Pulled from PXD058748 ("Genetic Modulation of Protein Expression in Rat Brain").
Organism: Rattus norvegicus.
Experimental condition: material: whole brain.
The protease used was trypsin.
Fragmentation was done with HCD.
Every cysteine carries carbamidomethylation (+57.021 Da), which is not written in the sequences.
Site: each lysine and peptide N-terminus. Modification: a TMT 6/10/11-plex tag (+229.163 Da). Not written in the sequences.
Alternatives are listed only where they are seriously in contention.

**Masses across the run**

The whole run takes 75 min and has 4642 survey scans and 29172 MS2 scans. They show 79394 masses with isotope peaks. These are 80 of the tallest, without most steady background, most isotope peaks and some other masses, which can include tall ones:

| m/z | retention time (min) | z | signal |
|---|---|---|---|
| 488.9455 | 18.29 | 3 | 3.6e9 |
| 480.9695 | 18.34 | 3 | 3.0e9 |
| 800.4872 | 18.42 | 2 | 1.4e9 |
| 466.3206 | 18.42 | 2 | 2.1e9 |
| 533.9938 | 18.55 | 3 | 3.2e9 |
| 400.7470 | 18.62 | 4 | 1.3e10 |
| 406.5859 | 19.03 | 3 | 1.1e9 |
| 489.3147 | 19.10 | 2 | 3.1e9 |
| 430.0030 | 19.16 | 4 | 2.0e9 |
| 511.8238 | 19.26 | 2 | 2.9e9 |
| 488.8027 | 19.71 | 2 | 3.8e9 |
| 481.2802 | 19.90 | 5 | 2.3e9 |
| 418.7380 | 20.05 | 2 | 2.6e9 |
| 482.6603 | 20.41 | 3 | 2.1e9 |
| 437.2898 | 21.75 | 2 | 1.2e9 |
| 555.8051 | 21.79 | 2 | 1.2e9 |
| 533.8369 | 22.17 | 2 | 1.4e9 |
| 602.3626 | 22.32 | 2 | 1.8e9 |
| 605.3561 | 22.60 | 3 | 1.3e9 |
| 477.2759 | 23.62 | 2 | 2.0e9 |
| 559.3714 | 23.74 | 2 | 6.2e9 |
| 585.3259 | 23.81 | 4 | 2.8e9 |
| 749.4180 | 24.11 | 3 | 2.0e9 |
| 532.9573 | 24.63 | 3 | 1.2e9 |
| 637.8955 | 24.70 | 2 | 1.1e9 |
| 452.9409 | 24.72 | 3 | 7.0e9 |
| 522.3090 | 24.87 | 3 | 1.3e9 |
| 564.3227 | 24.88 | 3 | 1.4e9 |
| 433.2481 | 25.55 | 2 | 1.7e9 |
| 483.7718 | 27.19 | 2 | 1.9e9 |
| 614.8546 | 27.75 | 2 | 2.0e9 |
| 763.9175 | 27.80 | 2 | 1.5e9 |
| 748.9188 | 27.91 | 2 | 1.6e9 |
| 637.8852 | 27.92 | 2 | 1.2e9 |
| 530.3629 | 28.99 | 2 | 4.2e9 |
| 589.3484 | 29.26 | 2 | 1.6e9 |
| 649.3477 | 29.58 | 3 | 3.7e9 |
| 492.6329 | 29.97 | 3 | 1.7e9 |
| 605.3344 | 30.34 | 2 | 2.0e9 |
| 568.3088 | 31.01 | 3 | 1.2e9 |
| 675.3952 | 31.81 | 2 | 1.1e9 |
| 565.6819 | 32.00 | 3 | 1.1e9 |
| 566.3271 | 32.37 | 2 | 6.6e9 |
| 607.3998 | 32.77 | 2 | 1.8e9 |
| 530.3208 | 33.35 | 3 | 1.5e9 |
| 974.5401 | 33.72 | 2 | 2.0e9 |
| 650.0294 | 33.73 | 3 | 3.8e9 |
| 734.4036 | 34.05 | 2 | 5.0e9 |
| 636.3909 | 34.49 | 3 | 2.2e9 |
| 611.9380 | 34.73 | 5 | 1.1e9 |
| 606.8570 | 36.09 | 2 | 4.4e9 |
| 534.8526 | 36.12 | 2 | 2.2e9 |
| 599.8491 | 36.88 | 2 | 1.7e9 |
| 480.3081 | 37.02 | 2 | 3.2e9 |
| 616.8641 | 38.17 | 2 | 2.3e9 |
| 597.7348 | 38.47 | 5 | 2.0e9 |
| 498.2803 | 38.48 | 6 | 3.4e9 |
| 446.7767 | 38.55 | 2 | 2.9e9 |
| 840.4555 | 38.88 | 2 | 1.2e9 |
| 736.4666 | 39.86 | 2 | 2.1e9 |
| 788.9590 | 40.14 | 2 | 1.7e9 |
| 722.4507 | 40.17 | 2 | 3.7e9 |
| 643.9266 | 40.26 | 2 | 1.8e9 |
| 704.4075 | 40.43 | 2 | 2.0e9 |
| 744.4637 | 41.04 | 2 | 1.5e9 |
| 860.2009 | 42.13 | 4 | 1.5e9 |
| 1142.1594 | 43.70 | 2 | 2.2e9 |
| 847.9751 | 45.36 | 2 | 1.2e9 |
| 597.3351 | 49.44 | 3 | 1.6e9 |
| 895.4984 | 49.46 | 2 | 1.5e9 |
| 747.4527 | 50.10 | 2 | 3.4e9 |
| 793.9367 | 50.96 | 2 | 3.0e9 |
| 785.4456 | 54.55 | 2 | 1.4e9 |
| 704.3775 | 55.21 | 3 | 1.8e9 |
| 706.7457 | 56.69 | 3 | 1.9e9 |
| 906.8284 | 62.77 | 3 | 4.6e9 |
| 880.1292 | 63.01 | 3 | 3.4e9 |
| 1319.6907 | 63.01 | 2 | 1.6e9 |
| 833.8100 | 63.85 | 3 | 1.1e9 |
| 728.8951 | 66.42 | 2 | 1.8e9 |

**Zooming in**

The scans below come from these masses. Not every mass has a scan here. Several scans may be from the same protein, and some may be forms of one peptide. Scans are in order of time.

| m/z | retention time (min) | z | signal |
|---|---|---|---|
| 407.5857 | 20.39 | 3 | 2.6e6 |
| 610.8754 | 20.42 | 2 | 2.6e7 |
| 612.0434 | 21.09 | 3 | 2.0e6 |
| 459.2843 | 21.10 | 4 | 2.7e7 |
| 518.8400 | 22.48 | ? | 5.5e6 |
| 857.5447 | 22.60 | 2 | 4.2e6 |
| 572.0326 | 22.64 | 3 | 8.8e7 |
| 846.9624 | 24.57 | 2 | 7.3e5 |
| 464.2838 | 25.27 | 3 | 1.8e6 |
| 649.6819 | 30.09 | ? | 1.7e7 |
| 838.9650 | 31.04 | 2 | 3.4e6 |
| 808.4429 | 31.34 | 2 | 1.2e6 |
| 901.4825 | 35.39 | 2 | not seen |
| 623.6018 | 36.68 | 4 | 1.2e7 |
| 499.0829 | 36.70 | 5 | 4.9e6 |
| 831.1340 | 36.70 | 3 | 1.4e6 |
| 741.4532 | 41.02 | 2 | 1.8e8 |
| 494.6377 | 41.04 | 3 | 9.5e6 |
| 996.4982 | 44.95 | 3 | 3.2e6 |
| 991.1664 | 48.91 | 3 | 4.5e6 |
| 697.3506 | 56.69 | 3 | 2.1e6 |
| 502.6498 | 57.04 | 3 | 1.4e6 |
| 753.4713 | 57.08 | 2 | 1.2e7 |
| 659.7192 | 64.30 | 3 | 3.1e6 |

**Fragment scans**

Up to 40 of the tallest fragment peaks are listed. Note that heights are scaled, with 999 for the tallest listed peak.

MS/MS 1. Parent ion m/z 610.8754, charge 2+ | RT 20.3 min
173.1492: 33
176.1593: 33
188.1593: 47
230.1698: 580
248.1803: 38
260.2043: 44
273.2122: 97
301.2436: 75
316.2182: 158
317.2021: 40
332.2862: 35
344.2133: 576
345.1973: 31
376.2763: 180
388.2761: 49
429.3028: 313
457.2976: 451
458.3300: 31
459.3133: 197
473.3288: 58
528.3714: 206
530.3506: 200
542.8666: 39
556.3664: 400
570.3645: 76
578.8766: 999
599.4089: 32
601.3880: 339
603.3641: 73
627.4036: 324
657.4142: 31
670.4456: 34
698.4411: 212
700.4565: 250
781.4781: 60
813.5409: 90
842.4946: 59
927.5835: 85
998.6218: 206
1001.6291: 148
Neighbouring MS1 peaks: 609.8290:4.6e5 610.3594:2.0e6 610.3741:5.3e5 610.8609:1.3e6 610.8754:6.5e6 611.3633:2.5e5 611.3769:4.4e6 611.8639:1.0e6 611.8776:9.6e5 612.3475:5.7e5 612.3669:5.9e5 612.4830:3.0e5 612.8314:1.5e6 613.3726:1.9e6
Fragment matches:
  376.2763 y1
  344.2133 b1
  457.2976 b2
  556.3664 b3
  627.4036 b4
  698.4411 b5
  459.3133 y2-CH4SO
  530.3506 y3-CH4SO
  601.3880 y4-CH4SO
  700.4565 y5-CH4SO
  813.5409 y6-CH4SO
  781.4781 b6-CH4SO
  316.2182 a1
  429.3028 a2
  528.3714 a3
  599.4089 a4
  670.4456 a5
  578.8766 p-CH4SO 2+
  230.1698 intact tag
Suggested sequence: NIVAAM[+15.9949]K [0.99]
Source protein: Flavin reductase (NADPH) (Blvrb, A0A8I5ZUN1)

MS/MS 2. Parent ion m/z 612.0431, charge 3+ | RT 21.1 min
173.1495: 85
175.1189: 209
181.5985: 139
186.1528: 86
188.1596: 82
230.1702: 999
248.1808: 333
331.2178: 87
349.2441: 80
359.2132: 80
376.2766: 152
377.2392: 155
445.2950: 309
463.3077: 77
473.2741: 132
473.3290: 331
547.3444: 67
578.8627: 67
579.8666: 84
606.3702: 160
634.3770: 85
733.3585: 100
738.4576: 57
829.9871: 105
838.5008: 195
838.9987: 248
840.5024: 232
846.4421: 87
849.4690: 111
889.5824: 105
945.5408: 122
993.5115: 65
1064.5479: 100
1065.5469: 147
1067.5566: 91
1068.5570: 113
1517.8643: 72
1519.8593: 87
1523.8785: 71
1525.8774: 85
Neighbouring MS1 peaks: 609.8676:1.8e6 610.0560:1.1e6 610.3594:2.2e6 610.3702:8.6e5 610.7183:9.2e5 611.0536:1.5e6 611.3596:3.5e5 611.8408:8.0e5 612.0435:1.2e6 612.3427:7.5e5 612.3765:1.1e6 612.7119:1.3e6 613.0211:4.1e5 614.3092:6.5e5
Fragment matches:
  376.2766 y1
  473.3290 y2
  889.5824 y5
  445.2950 y5 2+
  738.4576 y8 2+
  359.2132 b1
  945.5408 b4
  473.2741 b4 2+
  331.2178 a1
  606.3702 p-NH3 3+
  230.1702 intact tag
Suggested sequence: ENKDFIRPK [0.98]
Source protein: Serine/threonine-protein kinase DCLK1 (Dclk1, A0A8I5ZWQ8)
Likely interfering peptide: FLGSTNAQR, 2+, precursor 611.84. Ions: y1 175.1189, b3 547.3444, b4 634.3770, y7 733.3585, y8 846.4421, b6 849.4690

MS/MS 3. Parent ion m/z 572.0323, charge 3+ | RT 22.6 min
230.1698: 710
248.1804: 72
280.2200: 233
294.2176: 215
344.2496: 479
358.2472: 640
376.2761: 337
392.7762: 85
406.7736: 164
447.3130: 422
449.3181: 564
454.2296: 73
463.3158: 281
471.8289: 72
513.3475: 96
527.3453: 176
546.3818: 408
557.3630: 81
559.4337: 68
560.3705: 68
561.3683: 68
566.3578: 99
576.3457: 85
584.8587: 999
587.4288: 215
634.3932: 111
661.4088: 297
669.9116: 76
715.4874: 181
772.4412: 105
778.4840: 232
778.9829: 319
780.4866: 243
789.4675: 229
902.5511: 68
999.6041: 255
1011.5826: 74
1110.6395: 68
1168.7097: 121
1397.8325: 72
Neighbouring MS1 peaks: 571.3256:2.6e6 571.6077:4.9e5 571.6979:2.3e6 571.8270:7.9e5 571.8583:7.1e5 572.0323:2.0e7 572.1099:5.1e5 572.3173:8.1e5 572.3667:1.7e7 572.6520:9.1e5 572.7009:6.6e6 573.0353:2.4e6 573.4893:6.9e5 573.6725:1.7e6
Fragment matches:
  376.2761 y1
  447.3130 y2
  546.3818 y3
  661.4088 y4
  789.4675 y5
  902.5511 y6
  999.6041 y7
  587.4288 b1
  294.2176 b1 2+
  715.4874 b2
  358.2472 b2 2+
  406.7736 b3 2+
  463.3158 b4 2+
  527.3453 b5 2+
  1168.7097 b6
  584.8587 b6 2+
  634.3932 b7 2+
  669.9116 b8 2+
  772.4412 y5-NH3
  1110.6395 y8-NH3
  576.3457 b6-NH3 2+
  559.4337 a1
  566.3578 p-NH3 3+
  454.2296 internal-PLQD
  230.1698 intact tag
Suggested sequence: KQPLQDVAK [0.99]
Source protein: Regulator of G-protein signaling 6 (Rgs6, A0A8I6G3X7)

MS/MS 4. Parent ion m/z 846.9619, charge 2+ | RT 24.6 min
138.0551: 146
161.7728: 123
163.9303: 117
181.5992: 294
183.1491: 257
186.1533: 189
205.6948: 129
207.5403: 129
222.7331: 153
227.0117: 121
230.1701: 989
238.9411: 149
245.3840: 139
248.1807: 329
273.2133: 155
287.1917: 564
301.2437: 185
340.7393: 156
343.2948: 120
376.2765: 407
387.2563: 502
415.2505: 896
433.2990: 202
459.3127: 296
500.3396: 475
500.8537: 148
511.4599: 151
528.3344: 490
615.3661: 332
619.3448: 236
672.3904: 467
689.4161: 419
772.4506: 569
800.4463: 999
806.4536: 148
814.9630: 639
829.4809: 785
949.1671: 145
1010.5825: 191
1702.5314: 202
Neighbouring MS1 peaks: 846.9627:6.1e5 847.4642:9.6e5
Fragment matches:
  376.2765 y1
  287.1917 b1
  415.2505 b2
  528.3344 b3
  615.3661 b4
  672.3904 b5
  800.4463 b6
  1010.5825 b8
  459.3127 y2-CH4SO
  619.3448 y3-CH4SO
  829.4809 y5-CH4SO
  387.2563 a2
  500.3396 a3
  772.4506 a6
  814.9630 p-CH4SO 2+
  230.1701 intact tag
Suggested sequence: GQLSGQPLCM[+15.9949]K [0.99]
Source protein: Choline O-acetyltransferase (Chat, P32738)

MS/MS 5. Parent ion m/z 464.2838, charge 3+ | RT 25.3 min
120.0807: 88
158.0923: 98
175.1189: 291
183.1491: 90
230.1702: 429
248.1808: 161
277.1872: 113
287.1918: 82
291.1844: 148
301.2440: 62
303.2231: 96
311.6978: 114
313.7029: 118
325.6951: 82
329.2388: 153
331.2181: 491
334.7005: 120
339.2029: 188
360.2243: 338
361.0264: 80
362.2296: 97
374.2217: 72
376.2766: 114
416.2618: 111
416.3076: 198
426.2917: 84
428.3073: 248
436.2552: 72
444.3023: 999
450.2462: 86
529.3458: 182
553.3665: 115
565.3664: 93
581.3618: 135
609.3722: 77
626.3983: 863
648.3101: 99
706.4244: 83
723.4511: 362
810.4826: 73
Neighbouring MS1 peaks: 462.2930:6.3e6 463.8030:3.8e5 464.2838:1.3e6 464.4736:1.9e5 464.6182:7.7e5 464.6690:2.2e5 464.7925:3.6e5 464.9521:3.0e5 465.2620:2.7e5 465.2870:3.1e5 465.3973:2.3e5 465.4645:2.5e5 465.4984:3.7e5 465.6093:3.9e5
Fragment matches:
  175.1189 y1
  416.2618 y3
  529.3458 y4
  626.3983 y5
  313.7029 y5 2+
  723.4511 y6
  362.2296 y6 2+
  810.4826 y7
  331.2181 b1
  444.3023 b2
  581.3618 b3
  291.1844 b3 2+
  334.7005 b4 2+
  158.0923 y1-NH3
  609.3722 y5-NH3
  706.4244 y6-NH3
  426.2917 b2-H2O
  325.6951 b4-H2O 2+
  374.2217 b5-H2O 2+
  303.2231 a1
  416.3076 a2
  553.3665 a3
  339.2029 internal-PLQ
  436.2552 internal-PPLQ
  230.1702 intact tag
Suggested sequence: TLHSPPLQLR [0.99]
Source protein: Inositol hexakisphosphate and diphosphoinositol-pentakisphosphate kinase 1 (Ppip5k1, P0C644)

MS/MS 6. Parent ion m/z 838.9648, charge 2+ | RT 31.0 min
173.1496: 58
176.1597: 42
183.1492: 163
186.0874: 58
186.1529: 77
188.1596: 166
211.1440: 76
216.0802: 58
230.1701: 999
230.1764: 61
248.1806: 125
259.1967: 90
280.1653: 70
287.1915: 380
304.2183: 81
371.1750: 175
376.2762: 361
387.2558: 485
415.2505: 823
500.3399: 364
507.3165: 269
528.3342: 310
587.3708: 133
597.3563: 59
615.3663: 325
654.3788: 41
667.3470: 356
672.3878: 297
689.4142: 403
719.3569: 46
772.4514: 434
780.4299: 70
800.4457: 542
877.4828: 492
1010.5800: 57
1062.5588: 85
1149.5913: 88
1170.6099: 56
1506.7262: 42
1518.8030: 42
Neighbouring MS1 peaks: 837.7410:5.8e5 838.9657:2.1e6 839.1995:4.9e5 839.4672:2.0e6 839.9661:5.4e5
Against scan 4, the neutral mass is about 15.99 Da lighter. Shared peaks include that scan's b1, b2, b3, b4, b5, b6, b8 and y1.
Fragment matches:
  376.2762 y1
  507.3165 y2
  667.3470 y3
  780.4299 y4
  877.4828 y5
  1062.5588 y7
  1149.5913 y8
  287.1915 b1
  415.2505 b2
  528.3342 b3
  615.3663 b4
  672.3878 b5
  800.4457 b6
  1010.5800 b8
  1170.6099 b9
  597.3563 b4-H2O
  654.3788 b5-H2O
  259.1967 a1
  387.2558 a2
  500.3399 a3
  587.3708 a4
  772.4514 a6
  183.1492 internal-PL-CO
  186.0874 internal-GQ
  211.1440 internal-PL
  371.1750 internal-PLC
  230.1701 intact tag
Suggested sequence: GQLSGQPLCMK [0.99]
Source protein: Choline O-acetyltransferase (Chat, P32738)

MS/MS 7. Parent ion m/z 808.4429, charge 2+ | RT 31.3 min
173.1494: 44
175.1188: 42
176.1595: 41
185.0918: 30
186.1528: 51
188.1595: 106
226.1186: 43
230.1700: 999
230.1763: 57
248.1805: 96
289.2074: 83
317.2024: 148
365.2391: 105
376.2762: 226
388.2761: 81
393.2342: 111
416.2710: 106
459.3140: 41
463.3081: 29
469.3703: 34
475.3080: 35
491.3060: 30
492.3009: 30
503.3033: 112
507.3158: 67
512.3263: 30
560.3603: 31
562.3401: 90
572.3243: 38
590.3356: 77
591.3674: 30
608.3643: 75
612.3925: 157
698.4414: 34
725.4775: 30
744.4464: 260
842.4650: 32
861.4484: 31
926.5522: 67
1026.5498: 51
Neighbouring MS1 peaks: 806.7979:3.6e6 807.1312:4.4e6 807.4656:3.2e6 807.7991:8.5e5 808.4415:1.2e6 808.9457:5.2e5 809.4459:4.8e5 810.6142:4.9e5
Fragment matches:
  376.2762 y1
  507.3158 y2
  608.3643 y3
  842.4650 y5
  1026.5498 y7
  317.2024 b1
  416.2710 b2
  503.3033 b3
  590.3356 b4
  861.4484 b7
  572.3243 b4-H2O
  289.2074 a1
  388.2761 a2
  475.3080 a3
  562.3401 a4
  230.1700 intact tag
Suggested sequence: SVSSPSSFTMK [0.99]
Source protein: protein-tyrosine-phosphatase (Ptprm, A0A0G2K8V0)

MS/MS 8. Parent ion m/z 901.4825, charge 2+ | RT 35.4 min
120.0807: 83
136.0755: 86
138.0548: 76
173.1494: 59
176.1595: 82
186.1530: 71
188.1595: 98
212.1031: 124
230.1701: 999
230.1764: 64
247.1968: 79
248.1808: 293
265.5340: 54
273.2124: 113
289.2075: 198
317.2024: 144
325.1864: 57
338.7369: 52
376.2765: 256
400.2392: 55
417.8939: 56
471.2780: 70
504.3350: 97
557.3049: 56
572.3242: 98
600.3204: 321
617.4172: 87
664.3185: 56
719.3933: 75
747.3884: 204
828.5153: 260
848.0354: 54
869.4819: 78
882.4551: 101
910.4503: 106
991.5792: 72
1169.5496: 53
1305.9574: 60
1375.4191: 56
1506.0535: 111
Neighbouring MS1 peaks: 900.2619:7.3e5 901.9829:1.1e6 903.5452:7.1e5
Fragment matches:
  376.2765 y1
  504.3350 y2
  617.4172 y3
  828.5153 y5
  991.5792 y6
  317.2024 b1
  664.3185 b4
  400.2392 b2-CH4SO
  471.2780 b3-CH4SO
  600.3204 b4-CH4SO
  747.3884 b5-CH4SO
  910.4503 b6-CH4SO
  289.2075 a1
  869.4819 p-CH4SO 2+
  325.1864 internal-PNL
  120.0807 F immonium
  136.0755 Y immonium
  230.1701 intact tag
Suggested sequence: SM[+15.9949]AEFYPNLQK [0.99]
Source protein: StAR-related lipid transfer domain containing 5 (Stard5, A0ABK0LUE0)

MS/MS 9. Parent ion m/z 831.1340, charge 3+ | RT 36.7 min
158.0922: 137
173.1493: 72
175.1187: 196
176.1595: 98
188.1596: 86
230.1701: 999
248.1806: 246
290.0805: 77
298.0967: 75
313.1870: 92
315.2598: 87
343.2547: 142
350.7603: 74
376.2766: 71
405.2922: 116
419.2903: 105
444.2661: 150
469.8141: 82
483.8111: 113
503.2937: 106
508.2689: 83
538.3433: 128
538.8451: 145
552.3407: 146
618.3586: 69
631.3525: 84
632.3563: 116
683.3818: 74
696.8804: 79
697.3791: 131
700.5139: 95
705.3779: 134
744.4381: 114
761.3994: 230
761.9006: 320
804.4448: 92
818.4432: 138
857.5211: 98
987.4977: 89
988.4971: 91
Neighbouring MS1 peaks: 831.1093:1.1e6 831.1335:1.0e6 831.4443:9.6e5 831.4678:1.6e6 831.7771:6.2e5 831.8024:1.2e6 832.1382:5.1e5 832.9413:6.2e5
Fragment matches:
  175.1187 y1
  503.2937 y5
  631.3525 y6
  744.4381 y7
  857.5211 y8
  343.2547 b1
  700.5139 b2
  350.7603 b2 2+
  419.2903 b3 2+
  483.8111 b4 2+
  552.3407 b5 2+
  632.3563 b6 2+
  696.8804 b7 2+
  761.3994 b8 2+
  158.0922 y1-NH3
  315.2598 a1
  313.1870 internal-IQA
  230.1701 intact tag
  697.3791 b7 2+ isotope
  761.9006 b8 2+ isotope
Suggested sequence: LKHEHCEELLIQALSGR [0.99]
Source protein: ArfGAP with SH3 domain, ankyrin repeat and PH domain 2 (Asap2, A0A8I6GLF1)

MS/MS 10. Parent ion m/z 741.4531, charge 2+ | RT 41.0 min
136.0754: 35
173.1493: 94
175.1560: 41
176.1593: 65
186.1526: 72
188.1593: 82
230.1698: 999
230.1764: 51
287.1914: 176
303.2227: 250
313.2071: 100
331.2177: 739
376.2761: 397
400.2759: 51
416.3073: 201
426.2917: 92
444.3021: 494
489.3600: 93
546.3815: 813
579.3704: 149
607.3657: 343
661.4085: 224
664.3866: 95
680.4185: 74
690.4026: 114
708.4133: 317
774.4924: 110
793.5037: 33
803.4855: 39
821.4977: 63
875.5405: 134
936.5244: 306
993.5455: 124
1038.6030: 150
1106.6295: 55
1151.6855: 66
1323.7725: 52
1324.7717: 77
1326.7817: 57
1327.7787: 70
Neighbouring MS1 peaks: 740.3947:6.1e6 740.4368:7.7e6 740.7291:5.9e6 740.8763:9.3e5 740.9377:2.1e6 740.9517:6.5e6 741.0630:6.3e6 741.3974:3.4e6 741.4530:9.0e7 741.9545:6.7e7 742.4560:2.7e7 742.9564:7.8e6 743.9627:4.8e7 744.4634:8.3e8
Fragment matches:
  376.2761 y1
  489.3600 y2
  546.3815 y3
  661.4085 y4
  774.4924 y5
  875.5405 y6
  1038.6030 y7
  1151.6855 y8
  331.2177 b1
  444.3021 b2
  607.3657 b3
  708.4133 b4
  821.4977 b5
  936.5244 b6
  993.5455 b7
  1106.6295 b8
  426.2917 b2-H2O
  690.4026 b4-H2O
  803.4855 b5-H2O
  303.2227 a1
  416.3073 a2
  579.3704 a3
  680.4185 a4
  793.5037 a5
  136.0754 Y immonium
  230.1698 intact tag
Suggested sequence: TIYTIDGLK [0.99]
Source protein: Serine/threonine-protein kinase DCLK1 (Dclk1, A0A8I5ZWQ8)

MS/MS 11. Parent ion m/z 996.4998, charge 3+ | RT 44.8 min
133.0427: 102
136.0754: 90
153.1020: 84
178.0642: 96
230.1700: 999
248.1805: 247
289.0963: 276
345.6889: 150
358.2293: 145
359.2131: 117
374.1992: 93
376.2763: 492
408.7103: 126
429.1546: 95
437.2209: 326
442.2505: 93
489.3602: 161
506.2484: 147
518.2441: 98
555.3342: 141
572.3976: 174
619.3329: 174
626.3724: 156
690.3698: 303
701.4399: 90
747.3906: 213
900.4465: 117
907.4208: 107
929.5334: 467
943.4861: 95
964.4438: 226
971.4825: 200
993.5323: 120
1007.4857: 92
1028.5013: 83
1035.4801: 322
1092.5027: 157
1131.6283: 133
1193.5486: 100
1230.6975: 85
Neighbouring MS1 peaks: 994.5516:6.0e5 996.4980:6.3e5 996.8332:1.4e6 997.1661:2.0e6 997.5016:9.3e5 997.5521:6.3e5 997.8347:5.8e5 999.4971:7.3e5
Fragment matches:
  376.2763 y1
  489.3602 y2
  993.5323 y6
  359.2131 b1
  506.2484 b2
  619.3329 b3
  690.3698 b4
  747.3906 b5
  907.4208 b6
  964.4438 b7
  1035.4801 b8
  1092.5027 b9
  1193.5486 b10
  929.5334 y6-CH4SO
  1131.6283 y8-CH4SO
  1230.6975 y9-CH4SO
  442.2505 b2-CH4SO
  555.3342 b3-CH4SO
  626.3724 b4-CH4SO
  900.4465 b7-CH4SO
  971.4825 b8-CH4SO
  1028.5013 b9-CH4SO
  1007.4857 a8
  289.0963 internal-AGC
  133.0427 C(cam) immonium
  230.1700 intact tag
Suggested sequence: EM[+15.9949]LAGCGAGTCQVIVTTPM[+15.9949]EMLK [0.60] / EM[+15.9949]LAGCGAGTCQVIVTTPMEM[+15.9949]LK [0.40]
Source protein: Mitochondrial glutamate carrier 1 (Slc25a22, A0A0G2K5L2)

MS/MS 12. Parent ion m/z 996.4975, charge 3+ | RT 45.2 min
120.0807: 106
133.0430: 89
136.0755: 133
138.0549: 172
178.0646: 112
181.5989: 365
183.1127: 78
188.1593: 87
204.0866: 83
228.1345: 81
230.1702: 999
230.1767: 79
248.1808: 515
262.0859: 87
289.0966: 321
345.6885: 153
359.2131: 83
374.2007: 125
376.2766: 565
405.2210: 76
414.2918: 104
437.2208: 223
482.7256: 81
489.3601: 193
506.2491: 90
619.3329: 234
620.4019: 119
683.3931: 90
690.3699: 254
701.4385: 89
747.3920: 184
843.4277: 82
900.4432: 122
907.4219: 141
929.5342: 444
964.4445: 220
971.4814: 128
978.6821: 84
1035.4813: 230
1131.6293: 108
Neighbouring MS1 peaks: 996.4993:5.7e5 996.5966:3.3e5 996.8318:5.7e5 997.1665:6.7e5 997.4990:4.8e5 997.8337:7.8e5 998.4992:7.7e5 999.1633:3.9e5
Fragment matches:
  376.2766 y1
  489.3601 y2
  620.4019 y3
  359.2131 b1
  506.2491 b2
  619.3329 b3
  690.3699 b4
  747.3920 b5
  907.4219 b6
  964.4445 b7
  1035.4813 b8
  929.5342 y6-CH4SO
  1131.6293 y8-CH4SO
  683.3931 b5-CH4SO
  843.4277 b6-CH4SO
  900.4432 b7-CH4SO
  971.4814 b8-CH4SO
  289.0966 internal-AGC
  133.0430 C(cam) immonium
  230.1702 intact tag
Suggested sequence: EM[+15.9949]LAGCGAGTCQVIVTTPM[+15.9949]EMLK [0.95]
Source protein: Mitochondrial glutamate carrier 1 (Slc25a22, A0A0G2K5L2)

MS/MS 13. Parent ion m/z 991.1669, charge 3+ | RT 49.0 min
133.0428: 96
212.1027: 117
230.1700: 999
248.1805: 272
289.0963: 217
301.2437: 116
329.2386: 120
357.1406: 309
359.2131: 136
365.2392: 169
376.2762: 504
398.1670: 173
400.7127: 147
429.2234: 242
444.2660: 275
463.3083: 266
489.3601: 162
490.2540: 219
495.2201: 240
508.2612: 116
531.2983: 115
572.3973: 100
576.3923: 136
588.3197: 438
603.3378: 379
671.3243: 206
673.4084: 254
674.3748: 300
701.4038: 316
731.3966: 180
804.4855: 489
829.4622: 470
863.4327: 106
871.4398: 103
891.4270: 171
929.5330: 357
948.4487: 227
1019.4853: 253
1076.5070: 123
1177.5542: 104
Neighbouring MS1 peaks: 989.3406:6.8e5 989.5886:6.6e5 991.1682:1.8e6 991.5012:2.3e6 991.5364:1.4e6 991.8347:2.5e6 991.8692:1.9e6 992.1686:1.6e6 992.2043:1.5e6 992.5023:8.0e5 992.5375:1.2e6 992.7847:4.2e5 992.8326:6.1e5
Against scan 12, the neutral mass is about 15.99 Da lighter. The peaks in common include scan 12's b1, y1 and y2. Moved by the same mass: that scan's b2 to 490.2540, b3 to 603.3378, b4 to 674.3748, b5 to 731.3966, b6 to 891.4270.
Fragment matches:
  376.2762 y1
  489.3601 y2
  359.2131 b1
  490.2540 b2
  603.3378 b3
  674.3748 b4
  731.3966 b5
  891.4270 b6
  948.4487 b7
  1019.4853 b8
  1076.5070 b9
  1177.5542 b10
  929.5330 y6-CH4SO
  863.4327 a6
  289.0963 internal-AGC
  133.0428 C(cam) immonium
  230.1700 intact tag
Suggested sequence: EMLAGCGAGTCQVIVTTPM[+15.9949]EMLK [0.55] / EMLAGCGAGTCQVIVTTPMEM[+15.9949]LK [0.40]
Source protein: Mitochondrial glutamate carrier 1 (Slc25a22, A0A0G2K5L2)

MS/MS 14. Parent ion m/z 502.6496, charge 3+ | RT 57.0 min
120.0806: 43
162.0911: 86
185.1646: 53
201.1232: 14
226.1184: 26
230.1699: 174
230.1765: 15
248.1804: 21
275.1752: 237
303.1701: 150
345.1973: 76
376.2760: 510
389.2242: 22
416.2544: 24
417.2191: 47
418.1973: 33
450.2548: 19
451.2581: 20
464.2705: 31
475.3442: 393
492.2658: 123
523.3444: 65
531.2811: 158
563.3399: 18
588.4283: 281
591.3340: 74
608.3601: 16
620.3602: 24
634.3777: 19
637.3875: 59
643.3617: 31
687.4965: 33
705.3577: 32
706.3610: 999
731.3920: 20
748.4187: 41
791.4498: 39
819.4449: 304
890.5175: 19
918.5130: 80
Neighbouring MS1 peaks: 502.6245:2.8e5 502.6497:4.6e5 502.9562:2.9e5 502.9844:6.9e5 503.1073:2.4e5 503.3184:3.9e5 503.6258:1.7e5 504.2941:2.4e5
Fragment matches:
  376.2760 y1
  475.3442 y2
  588.4283 y3
  687.4965 y4
  345.1973 b1
  492.2658 b2
  591.3340 b3
  706.3610 b4
  819.4449 b5
  918.5130 b6
  464.2705 a2
  563.3399 a3
  791.4498 a5
  890.5175 a6
  120.0806 F immonium
  230.1699 intact tag
Suggested sequence: DFVDLVLVK [0.99]
Source protein: StAR-related lipid transfer domain containing 5 (Stard5, A0ABK0LUE0)

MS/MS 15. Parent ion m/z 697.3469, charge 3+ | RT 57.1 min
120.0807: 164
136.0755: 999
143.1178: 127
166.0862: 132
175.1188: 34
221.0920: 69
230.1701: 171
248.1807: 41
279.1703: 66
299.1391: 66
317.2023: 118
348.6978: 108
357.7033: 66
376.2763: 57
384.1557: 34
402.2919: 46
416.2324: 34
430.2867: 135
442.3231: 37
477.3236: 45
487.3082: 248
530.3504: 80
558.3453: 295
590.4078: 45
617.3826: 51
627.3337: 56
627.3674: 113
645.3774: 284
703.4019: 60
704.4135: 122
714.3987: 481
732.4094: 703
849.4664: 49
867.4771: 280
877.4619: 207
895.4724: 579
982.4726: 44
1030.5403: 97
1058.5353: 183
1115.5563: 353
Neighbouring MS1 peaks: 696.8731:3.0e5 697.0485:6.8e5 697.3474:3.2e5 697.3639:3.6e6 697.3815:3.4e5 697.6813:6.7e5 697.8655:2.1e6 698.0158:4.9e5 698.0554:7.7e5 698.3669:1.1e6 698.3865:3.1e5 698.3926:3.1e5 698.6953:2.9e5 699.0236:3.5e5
Fragment matches:
  175.1188 y1
  442.3231 b2
  703.4019 b4
  120.0807 F immonium
  136.0755 Y immonium
  230.1701 intact tag
Suggested sequence: LVCTILDTCGQYFDR [0.60] / something else [0.40]
Source protein: UPF2, regulator of nonsense mediated mRNA decay (Upf2, A0ABK0L3P4), if the peptide is right

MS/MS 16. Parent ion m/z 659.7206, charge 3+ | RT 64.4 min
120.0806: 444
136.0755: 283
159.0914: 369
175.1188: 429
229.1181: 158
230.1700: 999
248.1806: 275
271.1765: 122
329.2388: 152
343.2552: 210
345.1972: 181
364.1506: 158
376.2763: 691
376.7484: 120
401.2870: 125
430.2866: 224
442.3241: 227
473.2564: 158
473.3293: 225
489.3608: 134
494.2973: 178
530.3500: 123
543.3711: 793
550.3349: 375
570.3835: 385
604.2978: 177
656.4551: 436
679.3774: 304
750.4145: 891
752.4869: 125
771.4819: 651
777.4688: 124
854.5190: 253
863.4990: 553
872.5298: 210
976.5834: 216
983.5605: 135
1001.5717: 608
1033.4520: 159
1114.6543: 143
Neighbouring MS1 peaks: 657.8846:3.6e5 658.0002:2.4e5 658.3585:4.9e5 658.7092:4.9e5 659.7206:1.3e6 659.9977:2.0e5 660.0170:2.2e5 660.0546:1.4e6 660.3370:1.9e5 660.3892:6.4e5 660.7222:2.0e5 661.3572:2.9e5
Fragment matches:
  175.1188 y1
  550.3349 y4
  679.3774 y5
  750.4145 y6
  863.4990 y7
  976.5834 y8
  329.2388 b1
  430.2866 b2
  543.3711 b3
  656.4551 b4
  771.4819 b5
  872.5298 b6
  1001.5717 b7
  1114.6543 b8
  271.1765 y2-NH3
  854.5190 b6-H2O
  983.5605 b7-H2O
  229.1181 internal-ID
  364.1506 internal-AEY
  136.0755 Y immonium
  230.1700 intact tag
Suggested sequence: VTLIDTELLAEYVIR [0.99]
Source protein: protein-tyrosine-phosphatase (Ptprm, A0A0G2K8V0)

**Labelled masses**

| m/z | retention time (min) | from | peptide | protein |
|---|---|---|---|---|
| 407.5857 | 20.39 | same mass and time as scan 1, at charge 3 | NIVAAM[+15.9949]K | Blvrb |
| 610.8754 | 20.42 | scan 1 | NIVAAM[+15.9949]K | Blvrb |
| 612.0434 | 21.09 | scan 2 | ENKDFIRPK | Dclk1 |
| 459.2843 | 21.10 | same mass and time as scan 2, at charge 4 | ENKDFIRPK | Dclk1 |
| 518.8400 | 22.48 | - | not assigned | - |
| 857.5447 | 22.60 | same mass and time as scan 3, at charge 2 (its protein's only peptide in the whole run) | KQPLQDVAK | Rgs6 (rests on one peptide) |
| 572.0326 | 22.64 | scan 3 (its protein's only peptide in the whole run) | KQPLQDVAK | Rgs6 (rests on one peptide) |
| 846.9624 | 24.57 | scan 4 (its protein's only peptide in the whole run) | GQLSGQPLCM[+15.9949]K | Chat (rests on one peptide) |
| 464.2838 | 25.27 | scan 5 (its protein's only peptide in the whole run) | TLHSPPLQLR | Ppip5k1 (rests on one peptide) |
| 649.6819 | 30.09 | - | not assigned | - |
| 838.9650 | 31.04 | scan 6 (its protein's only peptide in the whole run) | GQLSGQPLCMK | Chat (rests on one peptide) |
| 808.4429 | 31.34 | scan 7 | SVSSPSSFTMK | Ptprm |
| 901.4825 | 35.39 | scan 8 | SM[+15.9949]AEFYPNLQK | Stard5 |
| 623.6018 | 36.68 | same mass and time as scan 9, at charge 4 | LKHEHCEELLIQALSGR | Asap2 |
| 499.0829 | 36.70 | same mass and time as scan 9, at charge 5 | LKHEHCEELLIQALSGR | Asap2 |
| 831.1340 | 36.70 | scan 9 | LKHEHCEELLIQALSGR | Asap2 |
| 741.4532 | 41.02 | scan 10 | TIYTIDGLK | Dclk1 |
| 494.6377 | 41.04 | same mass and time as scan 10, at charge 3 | TIYTIDGLK | Dclk1 |
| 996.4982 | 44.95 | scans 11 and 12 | EM[+15.9949]LAGCGAGTCQVIVTTPM[+15.9949]EMLK | Slc25a22 |
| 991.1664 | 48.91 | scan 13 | EMLAGCGAGTCQVIVTTPM[+15.9949]EMLK (site uncertain) | Slc25a22 |
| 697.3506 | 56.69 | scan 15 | LVCTILDTCGQYFDR (uncertain) | Upf2, if the peptide is right |
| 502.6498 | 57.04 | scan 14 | DFVDLVLVK | Stard5 |
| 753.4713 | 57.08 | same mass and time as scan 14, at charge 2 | DFVDLVLVK | Stard5 |
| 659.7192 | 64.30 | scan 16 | VTLIDTELLAEYVIR | Ptprm |

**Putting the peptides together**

- Scans 2 and 10: 2 peptides of Serine/threonine-protein kinase DCLK1 (Dclk1, A0A8I5ZWQ8). These scans cover residues 107-115 and 178-186 of its 756 residues.
- Scans 7 and 16: 2 peptides of protein-tyrosine-phosphatase (Ptprm, A0A0G2K8V0). These scans cover residues 843-853 and 1062-1076 of its 1490 residues.
- Scans 8 and 14: 2 peptides of StAR-related lipid transfer domain containing 5 (Stard5, A0ABK0LUE0). These scans cover residues 123-131 and 204-214 of its 221 residues.